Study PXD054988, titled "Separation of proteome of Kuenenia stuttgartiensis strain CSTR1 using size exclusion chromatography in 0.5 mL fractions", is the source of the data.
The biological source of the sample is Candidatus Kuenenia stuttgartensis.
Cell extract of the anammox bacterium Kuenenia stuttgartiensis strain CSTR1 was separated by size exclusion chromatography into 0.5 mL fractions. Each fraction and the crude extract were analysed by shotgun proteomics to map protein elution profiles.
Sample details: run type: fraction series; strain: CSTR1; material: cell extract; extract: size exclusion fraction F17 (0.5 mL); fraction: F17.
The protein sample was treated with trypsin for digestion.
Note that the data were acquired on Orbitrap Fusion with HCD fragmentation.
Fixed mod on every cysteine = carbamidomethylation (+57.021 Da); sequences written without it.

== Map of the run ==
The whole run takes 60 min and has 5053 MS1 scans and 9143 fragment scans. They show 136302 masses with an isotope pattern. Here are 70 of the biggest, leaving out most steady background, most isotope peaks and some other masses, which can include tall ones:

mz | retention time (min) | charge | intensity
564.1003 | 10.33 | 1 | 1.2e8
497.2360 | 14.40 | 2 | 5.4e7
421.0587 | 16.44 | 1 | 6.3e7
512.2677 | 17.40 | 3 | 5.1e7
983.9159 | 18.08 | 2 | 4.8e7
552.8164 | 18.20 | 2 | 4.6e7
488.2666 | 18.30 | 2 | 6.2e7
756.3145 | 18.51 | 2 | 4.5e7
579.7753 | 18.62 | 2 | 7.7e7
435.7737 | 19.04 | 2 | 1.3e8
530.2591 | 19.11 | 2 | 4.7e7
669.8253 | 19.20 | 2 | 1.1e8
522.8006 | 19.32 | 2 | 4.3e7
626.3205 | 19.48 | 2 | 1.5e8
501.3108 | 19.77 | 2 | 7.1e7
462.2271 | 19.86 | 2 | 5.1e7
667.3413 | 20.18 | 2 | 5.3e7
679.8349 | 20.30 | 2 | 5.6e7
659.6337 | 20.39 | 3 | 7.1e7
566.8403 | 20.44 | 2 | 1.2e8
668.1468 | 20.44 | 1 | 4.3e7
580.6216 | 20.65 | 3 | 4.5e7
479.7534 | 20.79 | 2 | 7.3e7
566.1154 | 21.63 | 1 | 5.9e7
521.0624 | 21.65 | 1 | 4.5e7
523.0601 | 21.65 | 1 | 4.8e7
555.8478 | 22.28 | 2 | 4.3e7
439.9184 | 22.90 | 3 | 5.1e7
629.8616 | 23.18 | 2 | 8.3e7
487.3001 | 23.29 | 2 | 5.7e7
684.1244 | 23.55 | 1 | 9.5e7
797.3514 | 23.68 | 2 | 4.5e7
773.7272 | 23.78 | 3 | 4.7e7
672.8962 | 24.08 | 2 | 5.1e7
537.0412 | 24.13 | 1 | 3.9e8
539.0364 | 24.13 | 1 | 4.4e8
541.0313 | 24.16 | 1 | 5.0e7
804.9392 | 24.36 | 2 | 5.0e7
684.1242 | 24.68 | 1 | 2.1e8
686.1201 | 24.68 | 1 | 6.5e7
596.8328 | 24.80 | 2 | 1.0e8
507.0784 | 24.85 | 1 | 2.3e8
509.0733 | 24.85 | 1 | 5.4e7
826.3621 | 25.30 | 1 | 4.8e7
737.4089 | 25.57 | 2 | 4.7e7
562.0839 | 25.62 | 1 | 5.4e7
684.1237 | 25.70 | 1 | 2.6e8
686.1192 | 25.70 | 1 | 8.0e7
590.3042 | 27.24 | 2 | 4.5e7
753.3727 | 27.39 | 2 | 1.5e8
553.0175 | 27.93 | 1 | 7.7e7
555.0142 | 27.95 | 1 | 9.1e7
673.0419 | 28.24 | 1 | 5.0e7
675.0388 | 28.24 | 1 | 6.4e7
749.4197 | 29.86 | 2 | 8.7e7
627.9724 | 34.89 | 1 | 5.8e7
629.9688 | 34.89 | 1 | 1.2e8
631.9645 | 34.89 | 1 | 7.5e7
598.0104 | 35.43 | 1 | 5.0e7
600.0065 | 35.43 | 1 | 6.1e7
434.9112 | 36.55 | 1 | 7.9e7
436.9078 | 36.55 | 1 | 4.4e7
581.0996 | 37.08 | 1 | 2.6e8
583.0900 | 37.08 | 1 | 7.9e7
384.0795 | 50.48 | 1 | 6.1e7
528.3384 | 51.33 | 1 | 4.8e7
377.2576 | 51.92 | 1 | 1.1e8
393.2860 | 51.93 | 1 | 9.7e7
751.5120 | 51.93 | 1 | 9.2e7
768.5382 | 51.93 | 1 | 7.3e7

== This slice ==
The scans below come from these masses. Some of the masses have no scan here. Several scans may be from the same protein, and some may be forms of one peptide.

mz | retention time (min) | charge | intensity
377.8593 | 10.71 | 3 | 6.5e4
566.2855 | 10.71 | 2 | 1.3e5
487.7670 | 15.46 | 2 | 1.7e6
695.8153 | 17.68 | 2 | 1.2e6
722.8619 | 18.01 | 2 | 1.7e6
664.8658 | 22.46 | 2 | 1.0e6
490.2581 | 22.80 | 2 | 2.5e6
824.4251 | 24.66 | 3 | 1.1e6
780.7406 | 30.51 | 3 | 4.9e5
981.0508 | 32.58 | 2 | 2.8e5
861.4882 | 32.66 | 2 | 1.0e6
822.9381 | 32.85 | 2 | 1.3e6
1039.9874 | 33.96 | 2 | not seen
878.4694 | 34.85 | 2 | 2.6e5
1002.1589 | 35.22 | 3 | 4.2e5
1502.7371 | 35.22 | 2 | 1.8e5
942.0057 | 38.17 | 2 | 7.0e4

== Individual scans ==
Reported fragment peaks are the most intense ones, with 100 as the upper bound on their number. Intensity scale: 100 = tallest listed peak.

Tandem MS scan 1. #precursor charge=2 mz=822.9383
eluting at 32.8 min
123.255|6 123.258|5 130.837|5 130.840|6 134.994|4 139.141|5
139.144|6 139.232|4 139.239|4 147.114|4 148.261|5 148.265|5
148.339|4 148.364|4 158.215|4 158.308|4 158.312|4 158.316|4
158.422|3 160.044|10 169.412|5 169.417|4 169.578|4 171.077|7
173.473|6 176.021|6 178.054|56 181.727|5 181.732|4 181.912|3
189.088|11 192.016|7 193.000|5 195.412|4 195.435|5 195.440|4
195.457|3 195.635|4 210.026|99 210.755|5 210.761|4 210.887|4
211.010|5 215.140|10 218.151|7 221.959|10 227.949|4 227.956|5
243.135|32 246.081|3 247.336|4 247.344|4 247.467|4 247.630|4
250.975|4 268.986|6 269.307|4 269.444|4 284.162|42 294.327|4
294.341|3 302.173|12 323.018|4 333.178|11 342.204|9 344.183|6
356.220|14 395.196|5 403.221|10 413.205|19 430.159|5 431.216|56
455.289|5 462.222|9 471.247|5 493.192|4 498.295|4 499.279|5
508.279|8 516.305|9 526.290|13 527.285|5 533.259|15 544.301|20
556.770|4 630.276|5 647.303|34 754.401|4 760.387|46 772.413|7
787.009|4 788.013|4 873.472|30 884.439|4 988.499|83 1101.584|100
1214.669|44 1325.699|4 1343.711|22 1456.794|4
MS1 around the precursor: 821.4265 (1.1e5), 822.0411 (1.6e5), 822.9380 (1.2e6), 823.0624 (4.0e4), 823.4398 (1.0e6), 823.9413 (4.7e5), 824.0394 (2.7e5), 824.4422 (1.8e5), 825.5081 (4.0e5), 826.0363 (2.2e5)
Candidates:
1. STLEILDIINAEDAK, 99%
Explained peaks: 147.114 -> y1 +K | 218.151 -> y2 +A | 333.178 -> y3 +D | 462.222 -> y4 +E | 533.259 -> y5 +A | 647.303 -> y6 +N | 760.387 -> y7 +I | 873.472 -> y8 +I | 988.499 -> y9 +D | 1101.584 -> y10 +L | 1214.669 -> y11 +I | 1343.711 -> y12 +E | 1456.794 -> y13 +L | 189.088 -> b2 +ST | 302.173 -> b3 +L | 431.216 -> b4 +E | 544.301 -> b5 +I | 772.413 -> b7 +LD | 630.276 -> y6-NH3 | 1325.699 -> y12-H2O | 171.077 -> b2-H2O | 284.162 -> b3-H2O | 413.205 -> b4-H2O | 526.290 -> b5-H2O | 754.401 -> b7-H2O | 403.221 -> a4 | 516.305 -> a5 | 215.140 -> internal-TL | 243.135 -> internal-LE | 342.204 -> internal-ILD | 344.183 -> internal-TLE | 356.220 -> internal-LEI | 430.159 -> internal-NAED | 455.289 -> internal-ILDI | 471.247 -> internal-EILD

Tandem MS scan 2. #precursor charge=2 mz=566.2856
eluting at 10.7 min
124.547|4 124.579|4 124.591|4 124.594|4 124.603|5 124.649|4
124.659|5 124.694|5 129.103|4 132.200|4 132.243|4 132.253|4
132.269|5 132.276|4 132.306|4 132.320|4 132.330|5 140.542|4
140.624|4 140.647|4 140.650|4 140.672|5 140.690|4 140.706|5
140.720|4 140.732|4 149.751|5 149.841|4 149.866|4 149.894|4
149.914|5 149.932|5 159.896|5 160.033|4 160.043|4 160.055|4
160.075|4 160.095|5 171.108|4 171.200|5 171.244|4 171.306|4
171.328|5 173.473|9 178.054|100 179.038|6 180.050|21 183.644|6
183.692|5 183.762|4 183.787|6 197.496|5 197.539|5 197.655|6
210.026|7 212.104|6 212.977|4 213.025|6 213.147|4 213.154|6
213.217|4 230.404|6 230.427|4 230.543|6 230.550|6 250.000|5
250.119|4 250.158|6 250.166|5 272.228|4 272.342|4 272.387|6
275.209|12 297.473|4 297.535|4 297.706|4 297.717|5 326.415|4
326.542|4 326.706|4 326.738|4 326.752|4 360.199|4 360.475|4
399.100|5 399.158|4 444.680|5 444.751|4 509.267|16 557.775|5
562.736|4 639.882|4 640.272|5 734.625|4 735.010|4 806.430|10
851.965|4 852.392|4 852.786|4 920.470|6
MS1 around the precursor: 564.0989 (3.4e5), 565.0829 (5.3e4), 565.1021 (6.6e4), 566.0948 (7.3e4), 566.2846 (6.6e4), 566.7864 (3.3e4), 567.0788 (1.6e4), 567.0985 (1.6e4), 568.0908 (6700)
Candidates:
1. NPNSTDIDKK, 90%
Explained peaks: 275.209 -> y2 +KK | 360.199 -> y6++ | 806.430 -> y7 +S | 920.470 -> y8 +N | 509.267 -> y9++ +P | 212.104 -> b2 +NP | 129.103 -> y1-H2O | 557.775 -> precursor-NH3++

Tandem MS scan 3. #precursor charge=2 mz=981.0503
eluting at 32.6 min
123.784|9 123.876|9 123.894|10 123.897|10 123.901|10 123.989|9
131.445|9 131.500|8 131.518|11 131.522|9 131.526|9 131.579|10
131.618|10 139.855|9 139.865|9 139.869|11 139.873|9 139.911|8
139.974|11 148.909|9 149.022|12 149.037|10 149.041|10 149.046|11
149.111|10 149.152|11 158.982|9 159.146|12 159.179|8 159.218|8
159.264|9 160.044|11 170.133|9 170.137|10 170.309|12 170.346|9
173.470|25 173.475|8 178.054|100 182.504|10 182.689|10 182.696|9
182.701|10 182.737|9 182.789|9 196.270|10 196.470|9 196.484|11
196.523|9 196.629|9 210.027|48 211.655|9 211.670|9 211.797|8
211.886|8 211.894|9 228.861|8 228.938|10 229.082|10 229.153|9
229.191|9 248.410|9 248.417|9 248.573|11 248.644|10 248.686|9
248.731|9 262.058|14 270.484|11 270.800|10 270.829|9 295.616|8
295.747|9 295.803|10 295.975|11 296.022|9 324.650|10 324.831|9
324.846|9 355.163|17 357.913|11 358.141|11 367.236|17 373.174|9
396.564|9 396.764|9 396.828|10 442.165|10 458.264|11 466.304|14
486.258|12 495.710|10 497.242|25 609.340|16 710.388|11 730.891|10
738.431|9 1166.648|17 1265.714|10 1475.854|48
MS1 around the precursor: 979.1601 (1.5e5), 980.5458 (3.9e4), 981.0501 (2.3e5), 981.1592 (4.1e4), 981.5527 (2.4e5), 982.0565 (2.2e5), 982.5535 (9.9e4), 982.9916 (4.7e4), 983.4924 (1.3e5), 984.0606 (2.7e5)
Candidates:
1. DVTGLPIVTEILTPEHVK, 90%
Explained peaks: 609.340 -> y5 | 710.388 -> y6 +T | 1166.648 -> y10 | 1265.714 -> y11 +V | 1475.854 -> y13 +PI | 738.431 -> y13++ | 373.174 -> b4 | 486.258 -> b5 +L | 229.153 -> y2-NH3 | 355.163 -> b4-H2O | 458.264 -> a5

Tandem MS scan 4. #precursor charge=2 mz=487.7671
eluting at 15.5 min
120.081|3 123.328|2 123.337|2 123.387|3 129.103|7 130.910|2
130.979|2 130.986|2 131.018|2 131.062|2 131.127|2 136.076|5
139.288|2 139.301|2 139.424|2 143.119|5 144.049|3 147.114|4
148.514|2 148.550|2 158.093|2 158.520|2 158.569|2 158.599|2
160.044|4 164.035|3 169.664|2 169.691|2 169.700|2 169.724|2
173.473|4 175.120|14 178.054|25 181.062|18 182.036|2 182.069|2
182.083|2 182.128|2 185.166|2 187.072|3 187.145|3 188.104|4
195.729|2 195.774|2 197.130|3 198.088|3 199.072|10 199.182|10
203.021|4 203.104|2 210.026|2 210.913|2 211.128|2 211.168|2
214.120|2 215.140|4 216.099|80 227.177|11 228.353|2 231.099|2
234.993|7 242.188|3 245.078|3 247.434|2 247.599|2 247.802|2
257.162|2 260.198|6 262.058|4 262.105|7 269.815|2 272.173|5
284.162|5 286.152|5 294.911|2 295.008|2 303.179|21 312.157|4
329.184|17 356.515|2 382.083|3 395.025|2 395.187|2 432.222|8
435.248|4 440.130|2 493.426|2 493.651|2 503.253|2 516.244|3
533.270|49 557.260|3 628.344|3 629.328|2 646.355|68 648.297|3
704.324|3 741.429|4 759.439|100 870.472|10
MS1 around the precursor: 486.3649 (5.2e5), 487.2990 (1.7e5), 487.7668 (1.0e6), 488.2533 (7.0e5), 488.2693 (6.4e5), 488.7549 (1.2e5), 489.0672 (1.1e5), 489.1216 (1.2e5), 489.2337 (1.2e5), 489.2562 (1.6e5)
Candidates:
1. SQLLTEQR, 99%
Explained peaks: 175.120 -> y1 +R | 303.179 -> y2 +Q | 432.222 -> y3 +E | 533.270 -> y4 +T | 646.355 -> y5 +L | 759.439 -> y6 +L | 216.099 -> b2 +SQ | 329.184 -> b3 +L | 158.093 -> y1-NH3 | 286.152 -> y2-NH3 | 516.244 -> y4-NH3 | 628.344 -> y5-H2O | 629.328 -> y5-NH3 | 741.429 -> y6-H2O | 870.472 -> y7-NH3 | 435.248 -> y7-H2O++ | 198.088 -> b2-H2O | 199.072 -> b2-NH3 | 312.157 -> b3-NH3 | 188.104 -> a2 | 187.145 -> internal-LT-CO | 197.130 -> internal-LT-H2O | 199.182 -> internal-LL-CO | 203.104 -> internal-TE-CO | 215.140 -> internal-LT | 227.177 -> internal-LL | 231.099 -> internal-TE

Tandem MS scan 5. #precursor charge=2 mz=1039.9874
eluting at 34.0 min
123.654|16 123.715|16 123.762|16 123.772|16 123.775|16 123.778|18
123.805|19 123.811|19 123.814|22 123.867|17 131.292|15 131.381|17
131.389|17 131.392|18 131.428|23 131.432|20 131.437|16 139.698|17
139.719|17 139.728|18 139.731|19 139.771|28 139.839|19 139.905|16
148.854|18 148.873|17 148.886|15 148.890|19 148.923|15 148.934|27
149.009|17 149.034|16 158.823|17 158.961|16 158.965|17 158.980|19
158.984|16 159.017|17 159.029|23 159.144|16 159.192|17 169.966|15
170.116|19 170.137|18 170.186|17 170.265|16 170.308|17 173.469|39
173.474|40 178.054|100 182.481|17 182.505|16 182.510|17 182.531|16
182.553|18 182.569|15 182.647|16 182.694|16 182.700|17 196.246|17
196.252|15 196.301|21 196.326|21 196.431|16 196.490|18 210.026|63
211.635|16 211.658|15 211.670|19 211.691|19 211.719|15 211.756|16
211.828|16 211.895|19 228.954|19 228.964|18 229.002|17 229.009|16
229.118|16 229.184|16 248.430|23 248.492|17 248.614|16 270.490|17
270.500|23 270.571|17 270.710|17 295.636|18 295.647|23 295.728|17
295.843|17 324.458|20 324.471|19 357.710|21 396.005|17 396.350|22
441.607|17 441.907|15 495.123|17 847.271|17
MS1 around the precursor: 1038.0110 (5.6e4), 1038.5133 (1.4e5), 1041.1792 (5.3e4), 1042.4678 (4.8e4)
Candidates: unidentified

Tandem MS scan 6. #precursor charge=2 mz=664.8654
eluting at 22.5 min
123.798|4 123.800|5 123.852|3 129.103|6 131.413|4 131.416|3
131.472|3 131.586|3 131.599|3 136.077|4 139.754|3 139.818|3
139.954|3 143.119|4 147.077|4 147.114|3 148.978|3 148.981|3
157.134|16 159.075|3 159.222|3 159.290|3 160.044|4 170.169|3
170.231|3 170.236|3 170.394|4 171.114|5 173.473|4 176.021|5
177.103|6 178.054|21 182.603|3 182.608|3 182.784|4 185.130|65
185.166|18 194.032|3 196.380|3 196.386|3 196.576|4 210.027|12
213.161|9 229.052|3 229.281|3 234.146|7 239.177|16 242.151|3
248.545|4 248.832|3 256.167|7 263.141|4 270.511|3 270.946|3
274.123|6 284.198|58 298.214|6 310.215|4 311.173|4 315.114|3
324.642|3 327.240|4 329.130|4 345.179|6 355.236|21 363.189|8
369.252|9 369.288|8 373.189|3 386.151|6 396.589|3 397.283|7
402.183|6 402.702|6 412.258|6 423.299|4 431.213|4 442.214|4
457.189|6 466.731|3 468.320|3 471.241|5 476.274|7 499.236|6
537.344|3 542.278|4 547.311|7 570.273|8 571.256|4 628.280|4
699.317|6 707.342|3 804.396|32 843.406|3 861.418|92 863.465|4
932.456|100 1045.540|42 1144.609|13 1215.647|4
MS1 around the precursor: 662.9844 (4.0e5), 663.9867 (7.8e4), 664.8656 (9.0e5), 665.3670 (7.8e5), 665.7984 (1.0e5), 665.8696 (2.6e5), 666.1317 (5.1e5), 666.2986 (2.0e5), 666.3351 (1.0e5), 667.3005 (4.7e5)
Candidates:
1. IAVIAGPCAIESK, 99%
Explained peaks: 147.114 -> y1 +K | 234.146 -> y2 +S | 363.189 -> y3 +E | 476.274 -> y4 +I | 547.311 -> y5 +A | 707.342 -> y6 +C | 804.396 -> y7 +P | 402.702 -> y7++ | 861.418 -> y8 +G | 431.213 -> y8++ | 932.456 -> y9 +A | 466.731 -> y9++ | 1045.540 -> y10 +I | 1144.609 -> y11 +V | 1215.647 -> y12 +A | 185.130 -> b2 +IA | 284.198 -> b3 +V | 397.283 -> b4 +I | 468.320 -> b5 +A | 129.103 -> y1-H2O | 345.179 -> y3-H2O | 843.406 -> y8-H2O | 157.134 -> a2 | 369.288 -> a4 | 143.119 -> internal-AV-CO | 171.114 -> internal-AV | 185.166 -> internal-VI-CO | 213.161 -> internal-VI | 242.151 -> internal-IAG | 315.114 -> internal-GPC | 329.130 -> internal-PCA | 355.236 -> internal-AVIA | 386.151 -> internal-AGPC | 442.214 -> internal-PCAI | 571.256 -> internal-PCAIE

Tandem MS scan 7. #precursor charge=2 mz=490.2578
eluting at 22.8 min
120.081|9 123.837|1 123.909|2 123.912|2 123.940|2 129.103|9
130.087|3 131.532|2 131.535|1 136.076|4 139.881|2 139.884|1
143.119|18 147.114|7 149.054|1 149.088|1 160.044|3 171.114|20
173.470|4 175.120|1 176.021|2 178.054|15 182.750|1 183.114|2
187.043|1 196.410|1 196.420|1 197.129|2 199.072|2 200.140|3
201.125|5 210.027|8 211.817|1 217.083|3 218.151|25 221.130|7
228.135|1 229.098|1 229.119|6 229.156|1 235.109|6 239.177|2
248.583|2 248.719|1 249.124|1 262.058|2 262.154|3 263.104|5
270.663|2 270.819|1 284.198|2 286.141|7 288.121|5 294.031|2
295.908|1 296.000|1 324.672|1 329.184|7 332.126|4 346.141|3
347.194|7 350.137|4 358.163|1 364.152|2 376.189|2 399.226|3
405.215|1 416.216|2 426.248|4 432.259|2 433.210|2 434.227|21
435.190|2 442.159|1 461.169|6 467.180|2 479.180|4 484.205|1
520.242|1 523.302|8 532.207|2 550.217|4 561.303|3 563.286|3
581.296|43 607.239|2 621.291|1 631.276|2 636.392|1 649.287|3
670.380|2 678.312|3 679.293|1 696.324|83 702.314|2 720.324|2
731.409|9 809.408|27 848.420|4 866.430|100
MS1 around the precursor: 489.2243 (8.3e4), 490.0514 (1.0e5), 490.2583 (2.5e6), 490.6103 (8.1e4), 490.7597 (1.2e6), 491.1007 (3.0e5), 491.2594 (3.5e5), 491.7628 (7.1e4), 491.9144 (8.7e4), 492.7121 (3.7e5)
Candidates:
1. LGIDFSEAK, 99%
Explained peaks: 147.114 -> y1 +K | 218.151 -> y2 +A | 347.194 -> y3 +E | 434.227 -> y4 +S | 581.296 -> y5 +F | 696.324 -> y6 +D | 809.408 -> y7 +I | 866.430 -> y8 +G | 171.114 -> b2 +LG | 284.198 -> b3 +I | 399.226 -> b4 +D | 129.103 -> y1-H2O | 130.087 -> y1-NH3 | 200.140 -> y2-H2O | 201.125 -> y2-NH3 | 329.184 -> y3-H2O | 416.216 -> y4-H2O | 563.286 -> y5-H2O | 678.312 -> y6-H2O | 679.293 -> y6-NH3 | 848.420 -> y8-H2O | 143.119 -> a2 | 199.072 -> internal-SE-H2O | 217.083 -> internal-SE | 229.119 -> internal-ID | 235.109 -> internal-FS | 263.104 -> internal-DF | 286.141 -> internal-GID | 288.121 -> internal-SEA | 332.126 -> internal-DFS-H2O | 346.141 -> internal-FSE-H2O | 350.137 -> internal-DFS | 364.152 -> internal-FSE | 376.189 -> internal-IDF | 433.210 -> internal-GIDF | 435.190 -> internal-FSEA | 479.180 -> internal-DFSE | 120.081 -> immonium F

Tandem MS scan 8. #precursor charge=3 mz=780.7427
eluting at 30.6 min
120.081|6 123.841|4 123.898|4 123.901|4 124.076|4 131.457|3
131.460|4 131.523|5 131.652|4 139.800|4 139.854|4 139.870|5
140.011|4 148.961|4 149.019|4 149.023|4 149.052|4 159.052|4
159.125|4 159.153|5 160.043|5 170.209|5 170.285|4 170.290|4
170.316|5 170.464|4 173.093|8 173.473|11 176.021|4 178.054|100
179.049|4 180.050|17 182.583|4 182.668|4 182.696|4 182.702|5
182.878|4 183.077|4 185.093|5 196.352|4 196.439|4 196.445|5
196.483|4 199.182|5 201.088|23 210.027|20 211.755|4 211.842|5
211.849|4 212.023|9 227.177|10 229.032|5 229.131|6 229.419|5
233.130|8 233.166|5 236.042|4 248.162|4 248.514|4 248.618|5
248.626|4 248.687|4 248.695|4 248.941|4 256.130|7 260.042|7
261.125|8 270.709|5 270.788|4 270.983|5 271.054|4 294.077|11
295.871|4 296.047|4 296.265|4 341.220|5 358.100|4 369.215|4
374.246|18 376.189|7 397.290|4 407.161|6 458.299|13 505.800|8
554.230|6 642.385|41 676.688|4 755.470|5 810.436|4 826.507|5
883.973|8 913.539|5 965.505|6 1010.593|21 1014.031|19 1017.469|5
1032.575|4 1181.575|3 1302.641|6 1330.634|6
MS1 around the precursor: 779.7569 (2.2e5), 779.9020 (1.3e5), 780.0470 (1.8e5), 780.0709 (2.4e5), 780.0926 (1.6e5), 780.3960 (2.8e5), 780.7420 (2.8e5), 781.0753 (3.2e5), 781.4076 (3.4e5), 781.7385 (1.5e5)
Candidates: no reliable match

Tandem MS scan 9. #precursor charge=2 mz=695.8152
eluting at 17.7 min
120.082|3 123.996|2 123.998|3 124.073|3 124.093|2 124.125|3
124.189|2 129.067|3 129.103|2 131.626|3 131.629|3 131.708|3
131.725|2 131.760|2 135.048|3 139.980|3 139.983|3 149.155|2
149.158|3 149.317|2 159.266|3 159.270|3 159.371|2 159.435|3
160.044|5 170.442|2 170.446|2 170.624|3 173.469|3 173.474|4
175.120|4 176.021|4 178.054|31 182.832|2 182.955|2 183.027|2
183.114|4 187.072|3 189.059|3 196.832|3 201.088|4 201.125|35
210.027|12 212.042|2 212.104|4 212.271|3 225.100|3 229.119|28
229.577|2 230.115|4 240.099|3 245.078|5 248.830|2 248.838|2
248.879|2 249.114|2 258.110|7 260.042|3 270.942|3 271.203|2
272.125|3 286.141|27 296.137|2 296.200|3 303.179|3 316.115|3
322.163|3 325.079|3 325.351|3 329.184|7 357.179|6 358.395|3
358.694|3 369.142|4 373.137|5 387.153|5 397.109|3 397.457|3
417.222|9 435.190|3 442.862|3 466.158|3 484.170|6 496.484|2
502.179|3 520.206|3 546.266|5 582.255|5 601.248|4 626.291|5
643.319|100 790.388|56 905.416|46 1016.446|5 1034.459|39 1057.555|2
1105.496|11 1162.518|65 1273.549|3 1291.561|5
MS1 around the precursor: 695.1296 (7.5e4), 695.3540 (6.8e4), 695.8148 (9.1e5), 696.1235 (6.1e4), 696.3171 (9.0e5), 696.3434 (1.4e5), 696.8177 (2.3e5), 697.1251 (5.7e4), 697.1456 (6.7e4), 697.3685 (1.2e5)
Candidates:
1. VEGAEDFPENGAR, 99%
Explained peaks: 175.120 -> y1 +R | 303.179 -> y3 +GA | 417.222 -> y4 +N | 546.266 -> y5 +E | 643.319 -> y6 +P | 322.163 -> y6++ | 790.388 -> y7 +F | 905.416 -> y8 +D | 1034.459 -> y9 +E | 1105.496 -> y10 +A | 1162.518 -> y11 +G | 1291.561 -> y12 +E | 229.119 -> b2 +VE | 286.141 -> b3 +G | 357.179 -> b4 +A | 601.248 -> b6 +ED | 626.291 -> y6-NH3 | 1016.446 -> y9-H2O | 1273.549 -> y12-H2O | 201.125 -> a2 | 329.184 -> a4 | 129.067 -> internal-GA | 187.072 -> internal-EG | 201.088 -> internal-AE | 240.099 -> internal-EGA-H2O | 245.078 -> internal-ED | 258.110 -> internal-EGA | 316.115 -> internal-AED | 373.137 -> internal-GAED | 387.153 -> internal-EGAE | 120.082 -> immonium F

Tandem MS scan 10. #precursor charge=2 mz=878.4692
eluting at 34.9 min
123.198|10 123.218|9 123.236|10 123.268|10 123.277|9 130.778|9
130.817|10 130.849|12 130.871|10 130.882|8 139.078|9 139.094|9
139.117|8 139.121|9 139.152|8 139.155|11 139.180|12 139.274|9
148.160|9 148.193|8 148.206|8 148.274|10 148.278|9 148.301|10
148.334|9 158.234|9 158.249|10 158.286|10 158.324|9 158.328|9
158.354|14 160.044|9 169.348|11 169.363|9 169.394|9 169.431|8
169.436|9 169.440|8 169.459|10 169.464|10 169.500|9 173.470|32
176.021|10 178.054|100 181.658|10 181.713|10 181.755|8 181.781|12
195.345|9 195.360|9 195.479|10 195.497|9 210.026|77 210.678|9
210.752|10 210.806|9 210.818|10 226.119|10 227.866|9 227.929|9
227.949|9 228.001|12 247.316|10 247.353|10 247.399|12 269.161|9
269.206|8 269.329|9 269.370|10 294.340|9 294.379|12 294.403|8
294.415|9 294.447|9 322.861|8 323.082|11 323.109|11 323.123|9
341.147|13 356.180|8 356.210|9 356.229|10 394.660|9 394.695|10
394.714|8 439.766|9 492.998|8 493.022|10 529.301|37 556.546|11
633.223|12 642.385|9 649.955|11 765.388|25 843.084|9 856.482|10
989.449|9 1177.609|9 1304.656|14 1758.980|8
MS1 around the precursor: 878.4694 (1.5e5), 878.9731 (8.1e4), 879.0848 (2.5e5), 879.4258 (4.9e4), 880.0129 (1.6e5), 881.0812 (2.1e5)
Candidates:
1. ILPQDFWDVLPGVEK, 90%
Explained peaks: 529.301 -> y5 | 642.385 -> y6 +L | 856.482 -> y8 +DV | 1304.656 -> y11 +DFW | 765.388 -> y13++ +PQ

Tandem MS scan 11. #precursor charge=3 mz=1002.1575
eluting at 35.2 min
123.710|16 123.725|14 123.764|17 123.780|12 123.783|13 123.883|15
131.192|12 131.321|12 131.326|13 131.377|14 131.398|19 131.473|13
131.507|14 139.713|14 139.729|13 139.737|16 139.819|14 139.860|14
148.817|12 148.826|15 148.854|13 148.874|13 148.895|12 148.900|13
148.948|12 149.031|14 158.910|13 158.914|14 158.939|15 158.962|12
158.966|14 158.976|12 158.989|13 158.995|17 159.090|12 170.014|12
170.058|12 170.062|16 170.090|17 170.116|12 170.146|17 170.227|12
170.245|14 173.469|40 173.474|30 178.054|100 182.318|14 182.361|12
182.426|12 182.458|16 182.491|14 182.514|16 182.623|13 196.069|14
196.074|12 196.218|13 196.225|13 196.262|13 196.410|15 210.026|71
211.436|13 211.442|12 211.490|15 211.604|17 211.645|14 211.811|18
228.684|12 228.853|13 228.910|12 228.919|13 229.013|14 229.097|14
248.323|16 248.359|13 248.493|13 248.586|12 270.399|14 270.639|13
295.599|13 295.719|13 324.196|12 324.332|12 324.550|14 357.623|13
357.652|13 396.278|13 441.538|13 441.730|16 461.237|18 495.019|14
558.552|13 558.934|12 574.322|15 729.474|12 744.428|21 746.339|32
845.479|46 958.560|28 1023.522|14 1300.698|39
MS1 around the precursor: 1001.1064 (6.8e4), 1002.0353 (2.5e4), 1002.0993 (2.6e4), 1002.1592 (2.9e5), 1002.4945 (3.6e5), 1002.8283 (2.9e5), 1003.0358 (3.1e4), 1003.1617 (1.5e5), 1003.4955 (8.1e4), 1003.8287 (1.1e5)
Candidates:
1. LGILDASECPPTFSTDPNMITGIIAGGEK, 90%
Explained peaks: 461.237 -> y5 | 574.322 -> y6 +I | 744.428 -> y8 +GI | 845.479 -> y9 +T | 958.560 -> y10 +I | 1300.698 -> y13 +PNM | 1023.522 -> y20++

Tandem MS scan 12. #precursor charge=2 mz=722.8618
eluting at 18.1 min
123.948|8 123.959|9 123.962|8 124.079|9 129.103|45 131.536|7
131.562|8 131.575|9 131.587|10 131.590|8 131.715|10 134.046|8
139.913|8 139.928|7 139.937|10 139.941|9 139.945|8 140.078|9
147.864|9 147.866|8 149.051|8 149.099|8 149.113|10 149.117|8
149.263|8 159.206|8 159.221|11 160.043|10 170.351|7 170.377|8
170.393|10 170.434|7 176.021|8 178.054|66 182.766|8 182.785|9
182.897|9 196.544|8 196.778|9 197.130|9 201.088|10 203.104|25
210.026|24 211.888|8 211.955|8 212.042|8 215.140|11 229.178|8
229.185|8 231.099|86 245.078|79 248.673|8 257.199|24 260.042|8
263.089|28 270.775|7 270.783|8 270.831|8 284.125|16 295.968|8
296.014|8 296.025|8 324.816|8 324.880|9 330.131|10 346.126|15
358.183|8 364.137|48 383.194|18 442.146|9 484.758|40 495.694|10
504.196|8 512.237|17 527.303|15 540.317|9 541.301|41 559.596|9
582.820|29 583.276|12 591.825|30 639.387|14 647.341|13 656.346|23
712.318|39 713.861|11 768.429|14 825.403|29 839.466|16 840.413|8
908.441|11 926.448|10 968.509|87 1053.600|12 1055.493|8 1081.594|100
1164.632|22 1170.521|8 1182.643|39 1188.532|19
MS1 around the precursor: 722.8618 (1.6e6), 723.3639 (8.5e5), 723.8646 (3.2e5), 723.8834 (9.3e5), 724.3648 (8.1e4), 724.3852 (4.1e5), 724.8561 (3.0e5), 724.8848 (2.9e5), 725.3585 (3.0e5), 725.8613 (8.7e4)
Candidates:
1. KKPGEVEAEITED, 99%
Explained peaks: 134.046 -> y1 +D | 263.089 -> y2 +E | 364.137 -> y3 +T | 1188.532 -> y11 | 257.199 -> b2 +KK | 540.317 -> b5 +PGE | 639.387 -> b6 +V | 768.429 -> b7 +E | 839.466 -> b8 +A | 968.509 -> b9 +E | 484.758 -> b9++ | 1081.594 -> b10 +I | 541.301 -> b10++ | 1182.643 -> b11 +T | 591.825 -> b11++ | 656.346 -> b12++ +E | 245.078 -> y2-H2O | 346.126 -> y3-H2O | 1170.521 -> y11-H2O | 1164.632 -> b11-H2O | 582.820 -> b11-H2O++ | 647.341 -> b12-H2O++ | 1053.600 -> a10 | 713.861 -> precursor-H2O++ | 197.130 -> internal-IT-H2O | 201.088 -> internal-EA | 203.104 -> internal-TE-CO | 215.140 -> internal-IT | 231.099 -> internal-TE | 284.125 -> internal-PGE | 330.131 -> internal-EAE | 383.194 -> internal-PGEV | 512.237 -> internal-PGEVE | 583.276 -> internal-PGEVEA

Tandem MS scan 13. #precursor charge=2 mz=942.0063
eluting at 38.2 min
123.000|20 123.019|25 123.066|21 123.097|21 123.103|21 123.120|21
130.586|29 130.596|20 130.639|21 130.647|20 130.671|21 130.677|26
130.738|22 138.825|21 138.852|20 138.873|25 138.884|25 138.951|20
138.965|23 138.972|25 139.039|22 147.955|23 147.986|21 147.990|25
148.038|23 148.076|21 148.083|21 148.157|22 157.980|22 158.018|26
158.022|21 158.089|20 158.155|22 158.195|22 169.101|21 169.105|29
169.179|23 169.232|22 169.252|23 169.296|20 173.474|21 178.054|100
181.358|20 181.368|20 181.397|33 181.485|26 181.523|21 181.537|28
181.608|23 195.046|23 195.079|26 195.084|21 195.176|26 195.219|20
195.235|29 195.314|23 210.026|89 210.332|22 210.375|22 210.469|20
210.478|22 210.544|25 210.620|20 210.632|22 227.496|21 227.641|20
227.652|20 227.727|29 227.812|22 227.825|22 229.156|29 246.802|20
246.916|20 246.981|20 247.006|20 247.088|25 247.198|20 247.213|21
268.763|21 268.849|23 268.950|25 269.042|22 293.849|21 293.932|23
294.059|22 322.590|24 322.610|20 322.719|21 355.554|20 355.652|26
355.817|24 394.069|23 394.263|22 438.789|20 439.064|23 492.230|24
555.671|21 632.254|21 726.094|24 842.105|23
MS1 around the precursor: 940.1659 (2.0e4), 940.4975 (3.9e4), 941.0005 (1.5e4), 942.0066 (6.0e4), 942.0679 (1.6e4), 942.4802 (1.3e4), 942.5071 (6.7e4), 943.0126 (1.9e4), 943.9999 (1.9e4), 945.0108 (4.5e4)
Candidates: not identified

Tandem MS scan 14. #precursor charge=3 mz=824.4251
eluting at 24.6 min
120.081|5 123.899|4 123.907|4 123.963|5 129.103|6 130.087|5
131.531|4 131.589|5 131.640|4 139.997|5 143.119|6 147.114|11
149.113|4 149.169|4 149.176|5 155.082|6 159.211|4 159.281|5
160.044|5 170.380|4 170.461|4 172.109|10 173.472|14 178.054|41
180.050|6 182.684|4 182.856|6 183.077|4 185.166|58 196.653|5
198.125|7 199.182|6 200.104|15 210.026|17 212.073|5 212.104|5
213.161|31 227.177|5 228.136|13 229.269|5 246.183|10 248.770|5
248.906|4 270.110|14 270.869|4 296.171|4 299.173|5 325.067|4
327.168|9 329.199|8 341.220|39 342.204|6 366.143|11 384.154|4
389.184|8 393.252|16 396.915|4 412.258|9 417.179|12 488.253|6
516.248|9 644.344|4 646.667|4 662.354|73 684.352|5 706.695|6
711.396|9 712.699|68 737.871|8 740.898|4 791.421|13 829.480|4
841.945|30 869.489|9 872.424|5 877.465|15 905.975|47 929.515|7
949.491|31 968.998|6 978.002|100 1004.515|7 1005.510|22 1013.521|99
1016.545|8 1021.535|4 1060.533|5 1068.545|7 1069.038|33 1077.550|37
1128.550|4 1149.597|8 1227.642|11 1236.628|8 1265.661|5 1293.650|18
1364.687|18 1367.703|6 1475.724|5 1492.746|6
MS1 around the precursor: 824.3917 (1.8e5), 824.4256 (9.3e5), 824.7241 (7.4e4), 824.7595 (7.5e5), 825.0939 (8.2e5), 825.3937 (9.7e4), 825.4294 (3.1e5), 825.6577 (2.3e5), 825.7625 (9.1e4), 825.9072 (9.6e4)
Candidates: unidentified

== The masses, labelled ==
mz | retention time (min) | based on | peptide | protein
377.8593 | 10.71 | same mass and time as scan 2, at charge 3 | NPNSTDIDKK | murQ
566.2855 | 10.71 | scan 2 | NPNSTDIDKK | murQ
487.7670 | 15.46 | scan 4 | SQLLTEQR | murQ
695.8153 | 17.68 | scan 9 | VEGAEDFPENGAR | murQ
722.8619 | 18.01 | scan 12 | KKPGEVEAEITED | Uncharacterized protein (Q1Q230)
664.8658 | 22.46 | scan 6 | IAVIAGPCAIESK | aroA
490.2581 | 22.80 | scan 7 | LGIDFSEAK | murQ
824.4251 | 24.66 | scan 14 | unknown | -
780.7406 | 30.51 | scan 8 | unknown | -
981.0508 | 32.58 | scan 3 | DVTGLPIVTEILTPEHVK | aroA
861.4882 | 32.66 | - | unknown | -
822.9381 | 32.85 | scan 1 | STLEILDIINAEDAK | murQ
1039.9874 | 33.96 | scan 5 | unknown | -
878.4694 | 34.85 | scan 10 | ILPQDFWDVLPGVEK | aroA
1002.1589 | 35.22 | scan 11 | LGILDASECPPTFSTDPNMITGIIAGGEK | murQ
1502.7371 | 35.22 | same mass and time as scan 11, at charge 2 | LGILDASECPPTFSTDPNMITGIIAGGEK | murQ
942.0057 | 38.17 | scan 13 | unknown | -

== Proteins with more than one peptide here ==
- Scans 1, 2, 4, 7, 9 and 11: 6 peptides of N-acetylmuramic acid 6-phosphate etherase (murQ, Q1Q604, Kuenenia stuttgartiensis). These scans cover residues 19-51, 92-120, 126-138 and 289-297 of its 313 residues.
- Scans 3, 6 and 10: 3 peptides of Phospho-2-dehydro-3-deoxyheptonate aldolase (aroA, Q1Q3V0, Kuenenia stuttgartiensis). These scans cover residues 47-61, 96-108 and 156-173 of its 338 residues.